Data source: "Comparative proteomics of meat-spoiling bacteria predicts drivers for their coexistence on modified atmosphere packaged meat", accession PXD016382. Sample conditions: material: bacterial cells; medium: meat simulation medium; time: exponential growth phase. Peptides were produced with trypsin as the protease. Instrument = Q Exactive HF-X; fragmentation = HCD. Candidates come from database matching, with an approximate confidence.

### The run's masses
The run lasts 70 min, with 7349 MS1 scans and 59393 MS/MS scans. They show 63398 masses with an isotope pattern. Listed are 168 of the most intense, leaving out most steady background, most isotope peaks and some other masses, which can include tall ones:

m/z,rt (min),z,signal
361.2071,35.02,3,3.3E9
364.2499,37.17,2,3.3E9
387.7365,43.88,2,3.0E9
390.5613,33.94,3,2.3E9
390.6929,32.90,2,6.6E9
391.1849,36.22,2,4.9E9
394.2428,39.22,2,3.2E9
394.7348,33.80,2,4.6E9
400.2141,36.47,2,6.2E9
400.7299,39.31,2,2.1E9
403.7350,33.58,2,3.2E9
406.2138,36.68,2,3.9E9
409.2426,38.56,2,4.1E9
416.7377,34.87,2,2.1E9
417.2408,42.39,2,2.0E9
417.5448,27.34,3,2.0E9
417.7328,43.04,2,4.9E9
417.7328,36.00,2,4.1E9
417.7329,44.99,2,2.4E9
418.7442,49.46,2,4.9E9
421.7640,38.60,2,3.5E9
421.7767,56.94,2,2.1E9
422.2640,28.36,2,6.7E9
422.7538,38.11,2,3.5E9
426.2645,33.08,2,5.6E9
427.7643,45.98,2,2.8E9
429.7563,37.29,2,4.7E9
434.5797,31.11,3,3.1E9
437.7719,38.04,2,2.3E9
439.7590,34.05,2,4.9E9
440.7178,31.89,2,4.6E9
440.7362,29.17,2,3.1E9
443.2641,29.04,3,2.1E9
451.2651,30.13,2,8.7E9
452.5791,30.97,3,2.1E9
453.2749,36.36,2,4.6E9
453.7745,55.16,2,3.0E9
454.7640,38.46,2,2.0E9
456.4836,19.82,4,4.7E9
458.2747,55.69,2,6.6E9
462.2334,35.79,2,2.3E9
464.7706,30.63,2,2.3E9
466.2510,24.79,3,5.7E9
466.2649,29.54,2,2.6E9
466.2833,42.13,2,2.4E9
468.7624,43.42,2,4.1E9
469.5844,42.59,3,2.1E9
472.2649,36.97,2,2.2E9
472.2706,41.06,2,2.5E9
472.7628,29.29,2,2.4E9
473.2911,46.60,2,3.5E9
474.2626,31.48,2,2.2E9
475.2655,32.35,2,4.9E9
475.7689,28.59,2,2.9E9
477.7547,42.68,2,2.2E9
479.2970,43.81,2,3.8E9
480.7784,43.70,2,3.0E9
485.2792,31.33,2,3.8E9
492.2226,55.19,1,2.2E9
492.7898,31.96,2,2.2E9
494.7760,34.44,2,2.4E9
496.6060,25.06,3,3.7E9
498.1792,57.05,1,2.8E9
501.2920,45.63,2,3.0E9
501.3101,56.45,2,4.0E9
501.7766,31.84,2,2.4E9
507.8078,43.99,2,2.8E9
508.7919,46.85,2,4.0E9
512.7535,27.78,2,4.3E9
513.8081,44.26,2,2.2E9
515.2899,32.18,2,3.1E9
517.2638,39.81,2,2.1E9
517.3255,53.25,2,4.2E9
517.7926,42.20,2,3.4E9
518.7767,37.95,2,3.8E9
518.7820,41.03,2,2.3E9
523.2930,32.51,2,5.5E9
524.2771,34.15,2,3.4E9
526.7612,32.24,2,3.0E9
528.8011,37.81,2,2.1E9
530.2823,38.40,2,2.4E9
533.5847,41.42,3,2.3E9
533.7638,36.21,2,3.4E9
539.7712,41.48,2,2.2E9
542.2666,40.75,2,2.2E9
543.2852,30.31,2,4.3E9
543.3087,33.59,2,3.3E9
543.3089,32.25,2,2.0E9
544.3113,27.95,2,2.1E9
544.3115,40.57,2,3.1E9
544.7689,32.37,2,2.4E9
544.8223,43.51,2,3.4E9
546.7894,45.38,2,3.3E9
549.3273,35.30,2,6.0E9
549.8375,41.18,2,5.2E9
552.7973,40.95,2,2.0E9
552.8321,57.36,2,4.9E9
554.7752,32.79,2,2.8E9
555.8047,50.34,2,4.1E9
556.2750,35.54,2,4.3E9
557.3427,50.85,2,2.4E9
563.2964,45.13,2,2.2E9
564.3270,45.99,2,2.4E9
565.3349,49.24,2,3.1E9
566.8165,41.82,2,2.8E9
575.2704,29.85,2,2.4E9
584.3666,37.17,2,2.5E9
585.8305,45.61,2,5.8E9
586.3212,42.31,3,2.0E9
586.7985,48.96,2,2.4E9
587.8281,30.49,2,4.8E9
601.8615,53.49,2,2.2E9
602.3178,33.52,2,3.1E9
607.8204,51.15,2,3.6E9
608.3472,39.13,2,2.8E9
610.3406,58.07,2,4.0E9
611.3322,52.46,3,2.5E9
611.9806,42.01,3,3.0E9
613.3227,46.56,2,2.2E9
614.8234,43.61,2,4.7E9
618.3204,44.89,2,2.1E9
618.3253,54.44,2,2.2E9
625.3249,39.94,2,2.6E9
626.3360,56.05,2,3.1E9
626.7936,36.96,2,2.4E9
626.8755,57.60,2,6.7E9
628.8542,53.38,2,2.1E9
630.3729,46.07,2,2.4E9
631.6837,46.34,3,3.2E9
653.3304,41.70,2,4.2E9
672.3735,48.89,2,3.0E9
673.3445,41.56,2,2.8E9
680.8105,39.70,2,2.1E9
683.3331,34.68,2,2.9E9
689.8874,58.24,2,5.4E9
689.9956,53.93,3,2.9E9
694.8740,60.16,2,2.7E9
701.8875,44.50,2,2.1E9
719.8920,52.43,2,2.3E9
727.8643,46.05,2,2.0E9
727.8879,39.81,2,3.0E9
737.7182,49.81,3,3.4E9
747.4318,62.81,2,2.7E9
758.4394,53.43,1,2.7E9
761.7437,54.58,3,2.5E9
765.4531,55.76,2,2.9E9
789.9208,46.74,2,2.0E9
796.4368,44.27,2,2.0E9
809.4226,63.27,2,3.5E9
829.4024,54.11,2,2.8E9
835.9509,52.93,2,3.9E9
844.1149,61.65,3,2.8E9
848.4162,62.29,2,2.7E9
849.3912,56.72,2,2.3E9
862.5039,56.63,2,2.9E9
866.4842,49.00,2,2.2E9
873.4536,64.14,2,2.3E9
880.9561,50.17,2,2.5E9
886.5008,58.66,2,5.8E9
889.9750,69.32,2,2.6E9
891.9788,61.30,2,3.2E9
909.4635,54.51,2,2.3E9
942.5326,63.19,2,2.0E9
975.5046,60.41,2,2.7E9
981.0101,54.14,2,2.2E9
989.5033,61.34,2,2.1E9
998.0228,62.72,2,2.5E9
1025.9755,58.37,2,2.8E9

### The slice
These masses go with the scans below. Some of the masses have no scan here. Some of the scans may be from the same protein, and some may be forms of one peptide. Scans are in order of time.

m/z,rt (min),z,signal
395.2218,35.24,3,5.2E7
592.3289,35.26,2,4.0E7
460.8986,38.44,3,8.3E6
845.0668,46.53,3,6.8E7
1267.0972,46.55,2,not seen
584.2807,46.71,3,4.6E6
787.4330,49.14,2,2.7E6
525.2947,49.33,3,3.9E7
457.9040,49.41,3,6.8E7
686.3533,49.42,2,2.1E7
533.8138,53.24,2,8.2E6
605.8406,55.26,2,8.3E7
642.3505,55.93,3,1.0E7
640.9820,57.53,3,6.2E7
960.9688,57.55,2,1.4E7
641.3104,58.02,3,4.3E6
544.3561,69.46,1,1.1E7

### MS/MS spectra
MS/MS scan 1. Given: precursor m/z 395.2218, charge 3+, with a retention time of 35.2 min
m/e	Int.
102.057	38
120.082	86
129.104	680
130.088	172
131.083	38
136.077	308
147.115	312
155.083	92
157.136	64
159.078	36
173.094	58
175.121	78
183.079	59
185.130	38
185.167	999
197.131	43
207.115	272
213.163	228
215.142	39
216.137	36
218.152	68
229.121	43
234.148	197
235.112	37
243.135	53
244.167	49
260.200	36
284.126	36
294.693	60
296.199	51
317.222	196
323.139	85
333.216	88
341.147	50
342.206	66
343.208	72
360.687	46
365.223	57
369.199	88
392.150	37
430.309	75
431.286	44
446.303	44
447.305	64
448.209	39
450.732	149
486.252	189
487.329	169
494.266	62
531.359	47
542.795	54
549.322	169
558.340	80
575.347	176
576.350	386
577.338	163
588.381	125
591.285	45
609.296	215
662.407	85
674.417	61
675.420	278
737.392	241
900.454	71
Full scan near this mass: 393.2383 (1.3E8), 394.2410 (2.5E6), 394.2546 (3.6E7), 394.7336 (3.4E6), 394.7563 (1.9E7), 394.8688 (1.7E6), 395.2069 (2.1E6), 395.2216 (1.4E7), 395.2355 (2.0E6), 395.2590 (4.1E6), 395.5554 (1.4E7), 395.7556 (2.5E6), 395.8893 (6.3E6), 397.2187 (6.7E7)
Peak identities: y1+ +K = 147.12, y2+ +A = 218.15, y3+ +F = 365.22, y4+ +E = 494.27, y5+ +D = 609.30, y6+ +K = 737.39, y6++ = 369.20, y7+ +Y = 900.45, y7++ = 450.73, y8++ +A = 486.25, y9++ +I = 542.80, b2+ +VI = 213.16, y1-H2O+ = 129.10, y1-NH3+ = 130.09, y5-H2O+ = 591.29, y6-NH3++ = 360.69, b5-NH3+ = 558.34, a2+ = 185.17, IA-CO internal = 157.14, IA internal = 185.13, AY-CO internal = 207.12, AY internal = 235.11, DEF internal = 392.15, Imm-E = 102.06, Imm-F = 120.08, Imm-Y = 136.08
Best candidate: VIAYKDEFAK
Probability correct: 0.99
Alternatives: none found
Source protein: UDP-N-acetylmuramate--L-alanine ligase (murC, A0ABM9V1Q2)

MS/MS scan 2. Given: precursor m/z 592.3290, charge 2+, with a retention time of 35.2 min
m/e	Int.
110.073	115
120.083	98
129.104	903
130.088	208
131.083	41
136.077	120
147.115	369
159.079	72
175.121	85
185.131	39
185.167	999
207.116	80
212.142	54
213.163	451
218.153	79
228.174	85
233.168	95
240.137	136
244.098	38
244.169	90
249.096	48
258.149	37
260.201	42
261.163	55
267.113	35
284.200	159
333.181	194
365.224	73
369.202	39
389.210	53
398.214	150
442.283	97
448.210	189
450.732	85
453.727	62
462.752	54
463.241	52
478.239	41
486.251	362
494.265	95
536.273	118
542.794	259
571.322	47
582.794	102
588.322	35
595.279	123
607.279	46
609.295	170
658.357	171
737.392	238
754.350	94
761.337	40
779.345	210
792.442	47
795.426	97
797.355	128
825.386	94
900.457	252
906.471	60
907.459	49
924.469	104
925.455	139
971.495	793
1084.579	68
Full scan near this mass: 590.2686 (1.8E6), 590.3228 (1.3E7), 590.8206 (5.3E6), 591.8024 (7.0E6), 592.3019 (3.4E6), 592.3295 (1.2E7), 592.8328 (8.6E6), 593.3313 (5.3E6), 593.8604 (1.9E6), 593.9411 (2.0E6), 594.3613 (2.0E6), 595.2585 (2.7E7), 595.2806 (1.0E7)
The same neutral mass as scan 1, at another charge and at about the same time. Recurring here: that scan's y4+, y5+, y6+, y6++, y7+, y7++, y8++ and y9++.
Peak identities: y1+ +K = 147.12, y2+ +A = 218.15, y3+ +F = 365.22, y4+ +E = 494.27, y5+ +D = 609.30, y6+ +K = 737.39, y6++ = 369.20, y7+ +Y = 900.46, y7++ = 450.73, y8+ +A = 971.50, y8++ = 486.25, y9+ +I = 1084.58, y9++ = 542.79, b2+ +VI = 213.16, b3+ +A = 284.20, y1-H2O+ = 129.10, y1-NH3+ = 130.09, a2+ = 185.17, IA internal = 185.13, AYKD internal = 478.24, Imm-F = 120.08, Imm-Y = 136.08
Best candidate: VIAYKDEFAK
Probability correct: 0.99
Alternatives: none found
Source protein: UDP-N-acetylmuramate--L-alanine ligase (murC, A0ABM9V1Q2)

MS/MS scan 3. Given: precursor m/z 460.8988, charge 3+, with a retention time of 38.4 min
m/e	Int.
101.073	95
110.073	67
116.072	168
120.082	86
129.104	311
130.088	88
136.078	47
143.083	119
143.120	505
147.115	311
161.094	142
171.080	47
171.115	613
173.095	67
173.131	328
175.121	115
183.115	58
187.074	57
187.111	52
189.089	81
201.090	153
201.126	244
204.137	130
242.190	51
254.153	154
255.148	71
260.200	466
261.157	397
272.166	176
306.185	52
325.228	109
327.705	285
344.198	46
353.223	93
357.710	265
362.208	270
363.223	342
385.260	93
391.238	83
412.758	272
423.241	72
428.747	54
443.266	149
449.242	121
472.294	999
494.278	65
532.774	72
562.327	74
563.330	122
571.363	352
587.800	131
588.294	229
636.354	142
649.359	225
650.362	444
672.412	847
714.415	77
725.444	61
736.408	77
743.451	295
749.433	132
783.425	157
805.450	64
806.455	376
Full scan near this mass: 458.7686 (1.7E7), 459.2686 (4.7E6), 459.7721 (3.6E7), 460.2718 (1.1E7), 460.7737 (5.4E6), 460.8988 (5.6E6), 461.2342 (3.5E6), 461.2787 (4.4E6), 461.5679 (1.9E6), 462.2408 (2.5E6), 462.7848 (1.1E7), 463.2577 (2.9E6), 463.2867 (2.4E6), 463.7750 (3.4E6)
Peak identities: y1+ +R = 175.12, y3+ +TF = 423.24, y5+ +NV = 636.35, y6+ +F = 783.43, y9++ +GSH = 532.77, b2+ +ST = 189.09, y10-H2O++ = 587.80, y10-NH3++ = 588.29, b2-H2O+ = 171.08, a2+ = 161.09, Imm-Q = 101.07, Imm-H = 110.07, Imm-F = 120.08
Best candidate: STQGSHFNVTFR
Probability correct: 0.90
Alternatives: none found
Source protein: UDP-N-acetylmuramate--L-alanine ligase (murC, A0ABM9V1Q2)
Probable co-eluting peptide: LGVSLSGTGK (2+), giving y1+ = 147.12, b2+ = 171.12, y2+ = 204.14, y4+ = 362.21, y5+ = 449.24, y6+ = 562.33, y7+ = 649.36, y9+ = 805.45

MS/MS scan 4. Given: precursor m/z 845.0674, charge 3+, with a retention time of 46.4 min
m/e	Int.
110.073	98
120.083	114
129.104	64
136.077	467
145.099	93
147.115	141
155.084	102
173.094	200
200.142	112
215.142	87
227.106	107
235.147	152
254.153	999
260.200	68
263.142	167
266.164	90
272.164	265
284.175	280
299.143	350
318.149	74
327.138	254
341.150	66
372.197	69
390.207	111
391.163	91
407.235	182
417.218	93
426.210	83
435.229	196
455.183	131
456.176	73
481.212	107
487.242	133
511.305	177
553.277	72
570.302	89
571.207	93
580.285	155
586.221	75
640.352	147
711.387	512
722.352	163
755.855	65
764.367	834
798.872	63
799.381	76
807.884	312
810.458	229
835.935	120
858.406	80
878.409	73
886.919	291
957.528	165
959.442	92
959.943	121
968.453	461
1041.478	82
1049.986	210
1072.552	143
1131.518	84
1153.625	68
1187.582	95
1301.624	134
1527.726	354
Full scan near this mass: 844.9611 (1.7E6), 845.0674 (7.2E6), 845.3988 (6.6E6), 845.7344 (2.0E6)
Peak identities: y1+ +K = 147.12, y2+ +H = 284.18, y4+ +NI = 511.31, y5+ +E = 640.35, y6+ +A = 711.39, y7+ +V = 810.46, y8+ +F = 957.53, y9+ +D = 1072.55, y10+ +D = 1187.58, y11+ +N = 1301.62, y13+ +PE = 1527.73, y13++ = 764.37, y14++ +S = 807.88, y15++ +T = 858.41, y16++ +G = 886.92, y17++ +Y = 968.45, y18++ +Y = 1049.99, y19++ +Y = 1131.52, b2+ +AT = 173.09, b3+ +V = 272.16, b4+ +Y = 435.23, y1-H2O+ = 129.10, y2-H2O+ = 266.16, y13-NH3++ = 755.86, y14-H2O++ = 798.87, y16-NH3++ = 878.41, y17-H2O++ = 959.44, y17-NH3++ = 959.94, y18-NH3++ = 1041.48, b2-H2O+ = 155.08, b3-H2O+ = 254.15, b4-H2O+ = 417.22, b5-H2O+ = 580.29, a2+ = 145.10, a4+ = 407.24, PE internal = 227.11, VY-CO internal = 235.15, VY internal = 263.14, YY-CO internal = 299.14, YY internal = 327.14, PEN internal = 341.15, VYY internal = 426.21, PEND internal = 456.18, PENDD internal = 571.21, Imm-H = 110.07, Imm-F = 120.08, Imm-Y = 136.08
Best candidate: ATVYYYGTSPENDDFVAENIHK
Probability correct: 0.99
Alternatives: none found
Source protein: UDP-N-acetylmuramate--L-alanine ligase (murC, A0ABM9V1Q2)

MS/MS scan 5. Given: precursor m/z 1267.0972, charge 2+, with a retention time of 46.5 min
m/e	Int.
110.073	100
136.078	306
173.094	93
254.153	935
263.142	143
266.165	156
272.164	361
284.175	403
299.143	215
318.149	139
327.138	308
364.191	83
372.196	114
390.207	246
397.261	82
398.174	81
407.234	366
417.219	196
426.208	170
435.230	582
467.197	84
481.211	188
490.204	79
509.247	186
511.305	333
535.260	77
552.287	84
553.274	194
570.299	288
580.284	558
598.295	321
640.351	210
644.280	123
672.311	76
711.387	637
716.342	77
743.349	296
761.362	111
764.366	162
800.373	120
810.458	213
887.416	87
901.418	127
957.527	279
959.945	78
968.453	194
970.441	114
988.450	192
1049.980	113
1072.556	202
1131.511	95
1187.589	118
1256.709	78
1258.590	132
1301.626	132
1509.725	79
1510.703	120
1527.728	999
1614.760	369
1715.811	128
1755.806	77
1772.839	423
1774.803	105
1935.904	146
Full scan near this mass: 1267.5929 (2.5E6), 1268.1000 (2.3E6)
Same neutral mass as scan 4, in a different charge state and at about the same time. Recurring here: scan 4's y9+, y10+, y11+, y13+, y13++, y17++, y18++ and y19++.
Peak identities: y2+ +HK = 284.18, y3+ +I = 397.26, y4+ +N = 511.31, y5+ +E = 640.35, y6+ +A = 711.39, y7+ +V = 810.46, y8+ +F = 957.53, y9+ +D = 1072.56, y10+ +D = 1187.59, y11+ +N = 1301.63, y13+ +PE = 1527.73, y13++ = 764.37, y14+ +S = 1614.76, y15+ +T = 1715.81, y16+ +G = 1772.84, y17+ +Y = 1935.90, y17++ = 968.45, y18++ +Y = 1049.98, y19++ +Y = 1131.51, b2+ +AT = 173.09, b3+ +V = 272.16, b4+ +Y = 435.23, b5+ +Y = 598.30, b6+ +Y = 761.36, y2-H2O+ = 266.17, y13-H2O+ = 1509.73, y13-NH3+ = 1510.70, y16-NH3+ = 1755.81, y17-NH3++ = 959.95, b3-H2O+ = 254.15, b4-H2O+ = 417.22, b5-H2O+ = 580.28, b6-H2O+ = 743.35, b7-H2O+ = 800.37, b8-H2O+ = 901.42, b9-H2O+ = 988.45, a4+ = 407.23, a5+ = 570.30, precursor-NH3++ = 1258.59, VY internal = 263.14, YY-CO internal = 299.14, YY internal = 327.14, TVY internal = 364.19, VYY internal = 426.21, YYY internal = 490.20, Imm-H = 110.07, Imm-Y = 136.08
Best candidate: ATVYYYGTSPENDDFVAENIHK
Probability correct: 0.99
Alternatives: none found
Source protein: UDP-N-acetylmuramate--L-alanine ligase (murC, A0ABM9V1Q2)

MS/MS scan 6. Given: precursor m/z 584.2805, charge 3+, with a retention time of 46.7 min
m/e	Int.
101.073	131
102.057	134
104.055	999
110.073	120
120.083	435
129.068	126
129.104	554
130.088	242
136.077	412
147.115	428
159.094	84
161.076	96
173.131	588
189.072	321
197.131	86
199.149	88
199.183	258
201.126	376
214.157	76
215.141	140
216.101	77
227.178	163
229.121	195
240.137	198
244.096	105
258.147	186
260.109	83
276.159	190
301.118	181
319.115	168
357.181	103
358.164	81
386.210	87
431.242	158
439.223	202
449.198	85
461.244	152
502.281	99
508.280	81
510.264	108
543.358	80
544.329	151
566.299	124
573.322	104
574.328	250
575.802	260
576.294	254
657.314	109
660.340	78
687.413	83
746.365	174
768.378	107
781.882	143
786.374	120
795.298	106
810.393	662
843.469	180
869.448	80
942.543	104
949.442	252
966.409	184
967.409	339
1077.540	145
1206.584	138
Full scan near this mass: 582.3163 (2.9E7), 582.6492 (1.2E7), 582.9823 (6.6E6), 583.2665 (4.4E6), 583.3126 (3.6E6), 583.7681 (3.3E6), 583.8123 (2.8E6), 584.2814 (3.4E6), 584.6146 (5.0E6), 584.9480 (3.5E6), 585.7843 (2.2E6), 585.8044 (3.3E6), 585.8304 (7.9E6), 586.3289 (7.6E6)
Peak identities: y1+ +K = 147.12, y2+ +E = 276.16, y3+ +Y = 439.22, y4+ +A = 510.26, y6+ +EF = 786.37, y7+ +Y = 949.44, y8+ +K = 1077.54, y9+ +E = 1206.58, y10++ +I = 660.34, y12++ +GD = 746.37, y13++ +A = 781.88, y14++ +G = 810.39, b2+ +MG = 189.07, b3+ +A = 260.11, y1-H2O+ = 129.10, y1-NH3+ = 130.09, y2-H2O+ = 258.15, a2+ = 161.08, GA-CO internal = 101.07, GA internal = 129.07, DI-CO internal = 201.13, DI internal = 229.12, AGD internal = 244.10, GAGD internal = 301.12, AGDI internal = 357.18, DIE internal = 358.16, Imm-E = 102.06, Imm-M = 104.06, Imm-F = 120.08, Imm-Y = 136.08
Best candidate: MGAGDIEKYEFAYEK
Probability correct: 0.99
Alternatives: none found
Source protein: UDP-N-acetylmuramate--L-alanine ligase (murC, A0ABM9V1Q2)

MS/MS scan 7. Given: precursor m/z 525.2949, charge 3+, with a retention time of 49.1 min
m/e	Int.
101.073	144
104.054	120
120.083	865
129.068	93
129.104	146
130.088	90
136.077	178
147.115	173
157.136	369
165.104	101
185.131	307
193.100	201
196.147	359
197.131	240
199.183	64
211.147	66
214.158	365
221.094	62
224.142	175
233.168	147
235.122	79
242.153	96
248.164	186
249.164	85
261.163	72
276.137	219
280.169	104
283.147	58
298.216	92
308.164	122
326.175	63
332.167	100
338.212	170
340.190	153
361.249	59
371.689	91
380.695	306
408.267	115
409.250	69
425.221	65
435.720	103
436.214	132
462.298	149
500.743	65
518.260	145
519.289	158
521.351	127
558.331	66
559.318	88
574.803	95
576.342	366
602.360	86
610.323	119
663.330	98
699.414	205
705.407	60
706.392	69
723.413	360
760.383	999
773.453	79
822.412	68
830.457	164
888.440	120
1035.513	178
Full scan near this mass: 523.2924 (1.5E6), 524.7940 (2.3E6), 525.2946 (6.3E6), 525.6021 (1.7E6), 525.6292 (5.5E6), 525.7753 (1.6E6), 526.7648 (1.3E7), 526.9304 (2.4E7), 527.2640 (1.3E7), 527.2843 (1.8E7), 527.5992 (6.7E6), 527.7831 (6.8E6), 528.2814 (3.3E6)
Peak identities: y3+ +YSR = 425.22, y5+ +HT = 663.33, y5++ = 332.17, y6+ +P = 760.38, y6++ = 380.70, y7+ +Q = 888.44, y8+ +F = 1035.51, y8++ = 518.26, y9++ +I = 574.80, y10++ +A = 610.32, y12++ +II = 723.41, b2+ +QI = 242.15, y6-H2O++ = 371.69, y7-H2O++ = 435.72, y7-NH3++ = 436.21, b2-H2O+ = 224.14, b3-NH3+ = 338.21, b4-H2O+ = 408.27, b4-NH3+ = 409.25, b5-H2O+ = 521.35, a1+ = 101.07, a2+ = 214.16, precursor-H2O+++ = 519.29, IA-CO internal = 157.14, IA internal = 185.13, IF-CO internal = 233.17, PH internal = 235.12, IF internal = 261.16, FQ internal = 276.14, IIA internal = 298.22, Imm-F = 120.08, Imm-Y = 136.08
Best candidate: QIIAIFQPHTYSR
Probability correct: 0.99
Alternatives: none found
Source protein: UDP-N-acetylmuramate--L-alanine ligase (murC, A0ABM9V1Q2)

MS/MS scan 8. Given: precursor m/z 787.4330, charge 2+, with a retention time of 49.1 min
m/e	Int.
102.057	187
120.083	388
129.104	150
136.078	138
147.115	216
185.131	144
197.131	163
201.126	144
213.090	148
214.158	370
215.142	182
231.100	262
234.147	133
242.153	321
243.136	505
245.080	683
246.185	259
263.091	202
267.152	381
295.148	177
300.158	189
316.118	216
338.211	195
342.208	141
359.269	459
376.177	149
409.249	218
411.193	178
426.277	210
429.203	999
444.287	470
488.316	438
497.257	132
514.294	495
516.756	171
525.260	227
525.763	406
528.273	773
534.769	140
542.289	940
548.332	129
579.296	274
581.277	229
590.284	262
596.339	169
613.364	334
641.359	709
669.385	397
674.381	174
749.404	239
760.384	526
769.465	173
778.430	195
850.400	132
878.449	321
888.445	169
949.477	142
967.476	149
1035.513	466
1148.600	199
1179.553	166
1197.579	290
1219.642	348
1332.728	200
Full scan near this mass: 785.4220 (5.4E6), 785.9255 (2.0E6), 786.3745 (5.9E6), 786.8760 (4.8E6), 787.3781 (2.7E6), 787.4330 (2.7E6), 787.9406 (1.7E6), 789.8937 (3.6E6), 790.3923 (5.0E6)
The same neutral mass as scan 7, at another charge and at about the same time. The peaks in common include scan 7's b2+, y6+, y7+ and y8+.
Peak identities: y6+ = 760.38, y7+ +Q = 888.45, y8+ +F = 1035.51, y9+ +I = 1148.60, y10+ +A = 1219.64, y11+ +I = 1332.73, b2+ +QI = 242.15, b4+ +IA = 426.28, b3-NH3+ = 338.21, b4-NH3+ = 409.25, a2+ = 214.16, precursor-H2O++ = 778.43, Imm-F = 120.08, Imm-Y = 136.08
Best candidate: QIIAIFQPHTYSR
Probability correct: 0.90
Alternatives: none found
Source protein: UDP-N-acetylmuramate--L-alanine ligase (murC, A0ABM9V1Q2)

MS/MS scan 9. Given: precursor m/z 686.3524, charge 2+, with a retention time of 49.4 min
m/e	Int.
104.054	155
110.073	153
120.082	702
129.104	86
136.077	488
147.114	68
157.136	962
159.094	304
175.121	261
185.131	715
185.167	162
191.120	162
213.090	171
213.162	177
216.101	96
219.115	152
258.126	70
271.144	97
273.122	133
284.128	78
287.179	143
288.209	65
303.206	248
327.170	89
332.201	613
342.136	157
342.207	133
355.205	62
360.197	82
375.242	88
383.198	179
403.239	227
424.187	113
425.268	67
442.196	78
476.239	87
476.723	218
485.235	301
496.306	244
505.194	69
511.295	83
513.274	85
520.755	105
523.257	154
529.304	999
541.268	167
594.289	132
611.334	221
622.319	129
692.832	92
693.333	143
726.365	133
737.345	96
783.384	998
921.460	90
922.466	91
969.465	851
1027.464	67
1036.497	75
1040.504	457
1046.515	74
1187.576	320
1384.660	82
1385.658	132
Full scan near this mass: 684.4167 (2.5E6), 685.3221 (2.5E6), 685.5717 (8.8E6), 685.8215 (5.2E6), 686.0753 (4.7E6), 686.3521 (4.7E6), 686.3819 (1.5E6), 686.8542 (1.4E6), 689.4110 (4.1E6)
Peak identities: y1+ +R = 175.12, y2+ +L = 288.21, y3+ +H = 425.27, y4+ +A = 496.31, y5+ +D = 611.33, y6+ +D = 726.37, y7+ +G = 783.38, y8+ +W = 969.47, y8++ = 485.24, y9+ +A = 1040.50, y9++ = 520.76, y10+ +F = 1187.58, y10++ = 594.29, b2+ +AI = 185.13, b3+ +F = 332.20, b4+ +A = 403.24, y8-NH3++ = 476.72, a2+ = 157.14, a4+ = 375.24, FA-CO internal = 191.12, FA internal = 219.12, AW internal = 258.13, Imm-H = 110.07, Imm-F = 120.08, Imm-W = 159.09
Best candidate: AIFAWGDDAHLR
Probability correct: 0.99
Alternatives: none found
Source protein: UDP-N-acetylmuramate--L-alanine ligase (murC, A0ABM9V1Q2)
Probable co-eluting peptide: AITNGVMPDEYYPNHDAIDFYHR (4+), giving y4+ = 622.32, y5+ = 737.35, y8+ = 1036.50, y11+ = 1384.66

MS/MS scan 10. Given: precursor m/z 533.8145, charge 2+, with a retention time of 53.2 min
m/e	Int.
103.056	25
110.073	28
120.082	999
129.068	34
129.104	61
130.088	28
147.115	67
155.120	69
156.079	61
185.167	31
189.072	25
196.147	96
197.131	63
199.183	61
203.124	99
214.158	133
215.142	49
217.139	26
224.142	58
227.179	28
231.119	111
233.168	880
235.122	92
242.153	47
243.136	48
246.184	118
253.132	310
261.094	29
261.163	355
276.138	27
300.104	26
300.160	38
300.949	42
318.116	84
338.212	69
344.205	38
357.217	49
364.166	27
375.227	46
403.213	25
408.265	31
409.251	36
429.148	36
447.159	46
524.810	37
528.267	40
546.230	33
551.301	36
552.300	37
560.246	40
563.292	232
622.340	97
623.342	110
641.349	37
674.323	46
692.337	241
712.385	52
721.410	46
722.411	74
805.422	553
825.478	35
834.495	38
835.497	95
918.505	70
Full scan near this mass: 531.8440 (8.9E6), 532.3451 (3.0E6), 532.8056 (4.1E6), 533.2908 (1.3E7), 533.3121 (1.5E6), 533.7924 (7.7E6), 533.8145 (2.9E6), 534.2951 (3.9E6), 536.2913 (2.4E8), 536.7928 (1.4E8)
Against scan 8, this peptide measures about 507.24 Da lighter. The peaks in common include scan 8's b2+. Moved by the same mass: scan 8's y8+ to 528.27 (y4+ here), y9+ to 641.35 (y5+ here), y11+ to 825.48 (y7+ here).
Peak identities: y1+ +H = 156.08, y2+ +P = 253.13, y4+ +FQ = 528.27, y5+ +I = 641.35, y6+ +A = 712.39, y7+ +I = 825.48, b2+ +QI = 242.15, y2-H2O+ = 235.12, y3-NH3+ = 364.17, b2-H2O+ = 224.14, b3-NH3+ = 338.21, b4-H2O+ = 408.27, b4-NH3+ = 409.25, a2+ = 214.16, precursor-H2O++ = 524.81, Imm-H = 110.07, Imm-F = 120.08
Best candidate: QIIAIFQPH
Probability correct: 0.99
Alternatives: none found
Source protein: UDP-N-acetylmuramate--L-alanine ligase (murC, A0ABM9V1Q2)

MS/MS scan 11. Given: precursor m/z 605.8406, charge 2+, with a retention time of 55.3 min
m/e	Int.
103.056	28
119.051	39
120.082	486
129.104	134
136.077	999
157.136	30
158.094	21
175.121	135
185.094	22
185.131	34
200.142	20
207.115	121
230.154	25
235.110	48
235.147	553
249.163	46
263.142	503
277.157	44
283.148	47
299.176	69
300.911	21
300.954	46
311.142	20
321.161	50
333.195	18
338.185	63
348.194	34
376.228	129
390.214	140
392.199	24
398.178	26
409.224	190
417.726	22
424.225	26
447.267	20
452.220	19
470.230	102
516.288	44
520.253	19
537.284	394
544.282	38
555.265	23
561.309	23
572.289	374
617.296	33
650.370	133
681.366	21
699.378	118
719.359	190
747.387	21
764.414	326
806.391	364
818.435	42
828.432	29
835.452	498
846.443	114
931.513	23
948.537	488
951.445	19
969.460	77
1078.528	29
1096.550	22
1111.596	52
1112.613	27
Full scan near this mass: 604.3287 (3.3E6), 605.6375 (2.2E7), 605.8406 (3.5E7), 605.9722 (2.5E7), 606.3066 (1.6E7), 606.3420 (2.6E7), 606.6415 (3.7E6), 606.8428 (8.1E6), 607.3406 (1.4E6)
Peak identities: y1+ +R = 175.12, y3+ +SA = 333.20, y4+ +G = 390.21, y5+ +F = 537.28, y6+ +I = 650.37, y7+ +N = 764.41, y8+ +A = 835.45, y9+ +L = 948.54, y10+ +Y = 1111.60, b2+ +VY = 263.14, b3+ +L = 376.23, b4+ +A = 447.27, b5+ +N = 561.31, y1-NH3+ = 158.09, y5-NH3+ = 520.25, y7-NH3+ = 747.39, y8-H2O++ = 409.22, y9-NH3+ = 931.51, b5-NH3+ = 544.28, a2+ = 235.15, LA-CO internal = 157.14, LA internal = 185.13, YL-CO internal = 249.16, YL internal = 277.16, LAN internal = 299.18, YLA internal = 348.19, Imm-F = 120.08, Imm-Y = 136.08
Best candidate: VYLANIFGSAR
Probability correct: 0.99
Alternatives: none found
Source protein: UDP-N-acetylmuramate--L-alanine ligase (murC, A0ABM9V1Q2)

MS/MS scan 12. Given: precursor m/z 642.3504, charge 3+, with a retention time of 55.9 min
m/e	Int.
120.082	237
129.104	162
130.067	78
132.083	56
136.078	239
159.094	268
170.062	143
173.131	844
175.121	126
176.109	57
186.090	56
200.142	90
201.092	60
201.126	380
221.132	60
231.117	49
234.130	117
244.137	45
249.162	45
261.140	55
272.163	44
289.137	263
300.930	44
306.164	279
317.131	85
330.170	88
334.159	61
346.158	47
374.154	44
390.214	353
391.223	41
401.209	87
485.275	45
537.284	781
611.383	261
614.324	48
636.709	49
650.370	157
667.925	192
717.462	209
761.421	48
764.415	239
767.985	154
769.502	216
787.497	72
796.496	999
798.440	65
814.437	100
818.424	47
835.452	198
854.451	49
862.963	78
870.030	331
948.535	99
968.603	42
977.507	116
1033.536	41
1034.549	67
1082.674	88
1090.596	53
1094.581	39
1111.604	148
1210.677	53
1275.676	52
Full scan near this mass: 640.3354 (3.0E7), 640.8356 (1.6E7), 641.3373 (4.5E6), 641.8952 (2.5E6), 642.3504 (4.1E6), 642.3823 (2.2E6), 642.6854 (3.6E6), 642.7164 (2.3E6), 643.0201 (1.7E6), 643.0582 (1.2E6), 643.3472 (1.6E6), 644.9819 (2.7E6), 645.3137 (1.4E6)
Compared with scan 11, the neutral mass is about 714.36 Da heavier. The peaks in common include scan 11's y1+, y4+, y5+, y6+, y7+, y8+, y9+ and y10+. Shifted by that mass: scan 11's b2+ to 977.51 (b9+ here), b3+ to 1090.60 (b10+ here), b5+ to 1275.68 (b12+ here).
Peak identities: y1+ +R = 175.12, y4+ +GSA = 390.21, y5+ +F = 537.28, y6+ +I = 650.37, y7+ +N = 764.42, y8+ +A = 835.45, y9+ +L = 948.54, y10+ +Y = 1111.60, y11+ +V = 1210.68, y15++ = 798.44, y16++ +E = 862.96, b2+ +SL = 201.13, b3+ +E = 330.17, b4+ +A = 401.21, b8+ = 814.44, b9+ +Y = 977.51, b10+ +L = 1090.60, b12+ +AN = 1275.68, y8-NH3+ = 818.42, y10-NH3+ = 1094.58, y16-NH3++ = 854.45, a2+ = 173.13, AN internal = 186.09, Imm-F = 120.08, Imm-Y = 136.08
Best candidate: SLEAADKVYLANIFGSAR
Probability correct: 0.99
Alternatives: none found
Source protein: UDP-N-acetylmuramate--L-alanine ligase (murC, A0ABM9V1Q2)

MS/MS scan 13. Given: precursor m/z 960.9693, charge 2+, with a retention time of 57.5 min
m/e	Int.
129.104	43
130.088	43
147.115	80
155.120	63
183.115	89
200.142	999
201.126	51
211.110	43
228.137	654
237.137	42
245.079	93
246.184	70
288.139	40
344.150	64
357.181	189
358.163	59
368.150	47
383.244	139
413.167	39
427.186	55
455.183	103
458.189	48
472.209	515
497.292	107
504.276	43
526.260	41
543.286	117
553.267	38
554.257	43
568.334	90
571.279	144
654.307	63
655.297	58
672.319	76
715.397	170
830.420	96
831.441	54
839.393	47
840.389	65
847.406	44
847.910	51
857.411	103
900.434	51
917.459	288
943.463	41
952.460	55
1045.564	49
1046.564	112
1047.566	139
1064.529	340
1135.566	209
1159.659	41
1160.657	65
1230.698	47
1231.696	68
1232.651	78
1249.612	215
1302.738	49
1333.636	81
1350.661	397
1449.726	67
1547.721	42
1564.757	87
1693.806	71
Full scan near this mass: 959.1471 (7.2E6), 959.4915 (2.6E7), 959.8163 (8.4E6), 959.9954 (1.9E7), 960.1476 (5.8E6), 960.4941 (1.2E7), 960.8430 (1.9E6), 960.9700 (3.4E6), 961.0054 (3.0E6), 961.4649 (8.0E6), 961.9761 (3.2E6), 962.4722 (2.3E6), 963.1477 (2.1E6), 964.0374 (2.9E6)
Peak identities: y1+ +K = 147.12, y2+ +V = 246.18, y3+ +H = 383.24, y4+ +N = 497.29, y6+ +FA = 715.40, y7+ +D = 830.42, y8+ +S = 917.46, y9+ +F = 1064.53, y10+ +A = 1135.57, y11+ +N = 1249.61, y12+ +T = 1350.66, y13+ +V = 1449.73, y14+ +D = 1564.76, y15+ +E = 1693.81, y15++ = 847.41, b2+ +NI = 228.14, b3+ +E = 357.18, b4+ +D = 472.21, b5+ +V = 571.28, b8+ +TNA = 857.41, y1-H2O+ = 129.10, y1-NH3+ = 130.09, y8-NH3+ = 900.43, y12-NH3+ = 1333.64, y14-NH3+ = 1547.72, b2-NH3+ = 211.11, b4-NH3+ = 455.18, b5-H2O+ = 553.27, b5-NH3+ = 554.26, b6-NH3+ = 655.30, b8-H2O+ = 839.39, b8-NH3+ = 840.39, a2+ = 200.14, a5+ = 543.29, precursor-NH3++ = 952.46, VT-H2O internal = 183.12, VT internal = 201.13, HV internal = 237.14, ED internal = 245.08, EDV internal = 344.15, IED internal = 358.16, y15++ isotope = 847.91
Best candidate: NIEDVTNAFSDFANHVK
Probability correct: 0.99
Alternatives: none found
Source protein: UDP-N-acetylmuramate--L-alanine ligase (murC, A0ABM9V1Q2)

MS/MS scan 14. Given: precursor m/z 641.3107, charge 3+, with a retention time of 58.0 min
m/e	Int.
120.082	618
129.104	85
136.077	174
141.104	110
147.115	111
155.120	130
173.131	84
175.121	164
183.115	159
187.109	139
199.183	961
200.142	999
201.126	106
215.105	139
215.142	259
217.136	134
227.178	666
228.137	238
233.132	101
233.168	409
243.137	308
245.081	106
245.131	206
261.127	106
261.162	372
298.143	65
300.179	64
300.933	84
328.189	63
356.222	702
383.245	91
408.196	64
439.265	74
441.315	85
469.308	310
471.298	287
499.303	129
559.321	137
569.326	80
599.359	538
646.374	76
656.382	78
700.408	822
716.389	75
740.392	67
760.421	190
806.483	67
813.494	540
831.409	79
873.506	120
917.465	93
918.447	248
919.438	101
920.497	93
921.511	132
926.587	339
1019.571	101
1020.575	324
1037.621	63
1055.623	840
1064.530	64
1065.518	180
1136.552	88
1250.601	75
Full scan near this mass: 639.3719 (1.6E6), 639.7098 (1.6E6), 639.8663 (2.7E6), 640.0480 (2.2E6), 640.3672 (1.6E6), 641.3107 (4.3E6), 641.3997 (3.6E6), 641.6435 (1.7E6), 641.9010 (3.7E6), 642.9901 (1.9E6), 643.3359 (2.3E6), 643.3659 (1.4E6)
Against scan 13, the neutral mass is about 0.99 Da heavier. The peaks in common include that scan's b2+, y1+ and y3+. Moved by the same mass: scan 13's y7+ to 831.41, y8+ to 918.45, y9+ to 1065.52, y10+ to 1136.55, y11+ to 1250.60.
Peak identities: y1+ +K = 147.12, y3+ +HV = 383.25, y7+ = 831.41, y8+ +S = 918.45, y9+ +F = 1065.52, y10+ +A = 1136.55, y11+ +N = 1250.60, b2+ +NI = 228.14, y1-H2O+ = 129.10, a2+ = 200.14, Imm-F = 120.08
Best candidate: NIEDVTNAFSDFAN[Deamidated]HVK
Probability correct: 0.95
Alternatives: none found
Source protein: UDP-N-acetylmuramate--L-alanine ligase (murC, A0ABM9V1Q2)

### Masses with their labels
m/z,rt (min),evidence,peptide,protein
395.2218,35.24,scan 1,VIAYKDEFAK,murC
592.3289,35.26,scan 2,VIAYKDEFAK,murC
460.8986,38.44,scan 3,STQGSHFNVTFR,murC
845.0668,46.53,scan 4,ATVYYYGTSPENDDFVAENIHK,murC
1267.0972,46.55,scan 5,ATVYYYGTSPENDDFVAENIHK,murC
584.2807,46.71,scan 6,MGAGDIEKYEFAYEK,murC
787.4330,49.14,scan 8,QIIAIFQPHTYSR,murC
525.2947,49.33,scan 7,QIIAIFQPHTYSR,murC
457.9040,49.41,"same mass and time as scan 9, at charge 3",AIFAWGDDAHLR,murC
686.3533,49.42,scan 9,AIFAWGDDAHLR,murC
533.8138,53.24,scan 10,QIIAIFQPH,murC
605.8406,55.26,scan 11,VYLANIFGSAR,murC
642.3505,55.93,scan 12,SLEAADKVYLANIFGSAR,murC
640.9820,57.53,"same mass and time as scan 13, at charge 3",NIEDVTNAFSDFANHVK,murC
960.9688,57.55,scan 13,NIEDVTNAFSDFANHVK,murC
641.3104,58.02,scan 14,NIEDVTNAFSDFAN[Deamidated]HVK,murC
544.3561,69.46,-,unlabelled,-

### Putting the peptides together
- Scans 1, 2, 3, 4, 5, 6, 7, 8, 9, 10, 11, 12, 13 and 14: 10 peptides of UDP-N-acetylmuramate--L-alanine ligase (murC, A0ABM9V1Q2). These scans cover residues 184-200, 202-213, 219-252, 339-379 and 420-434 of its 444 residues.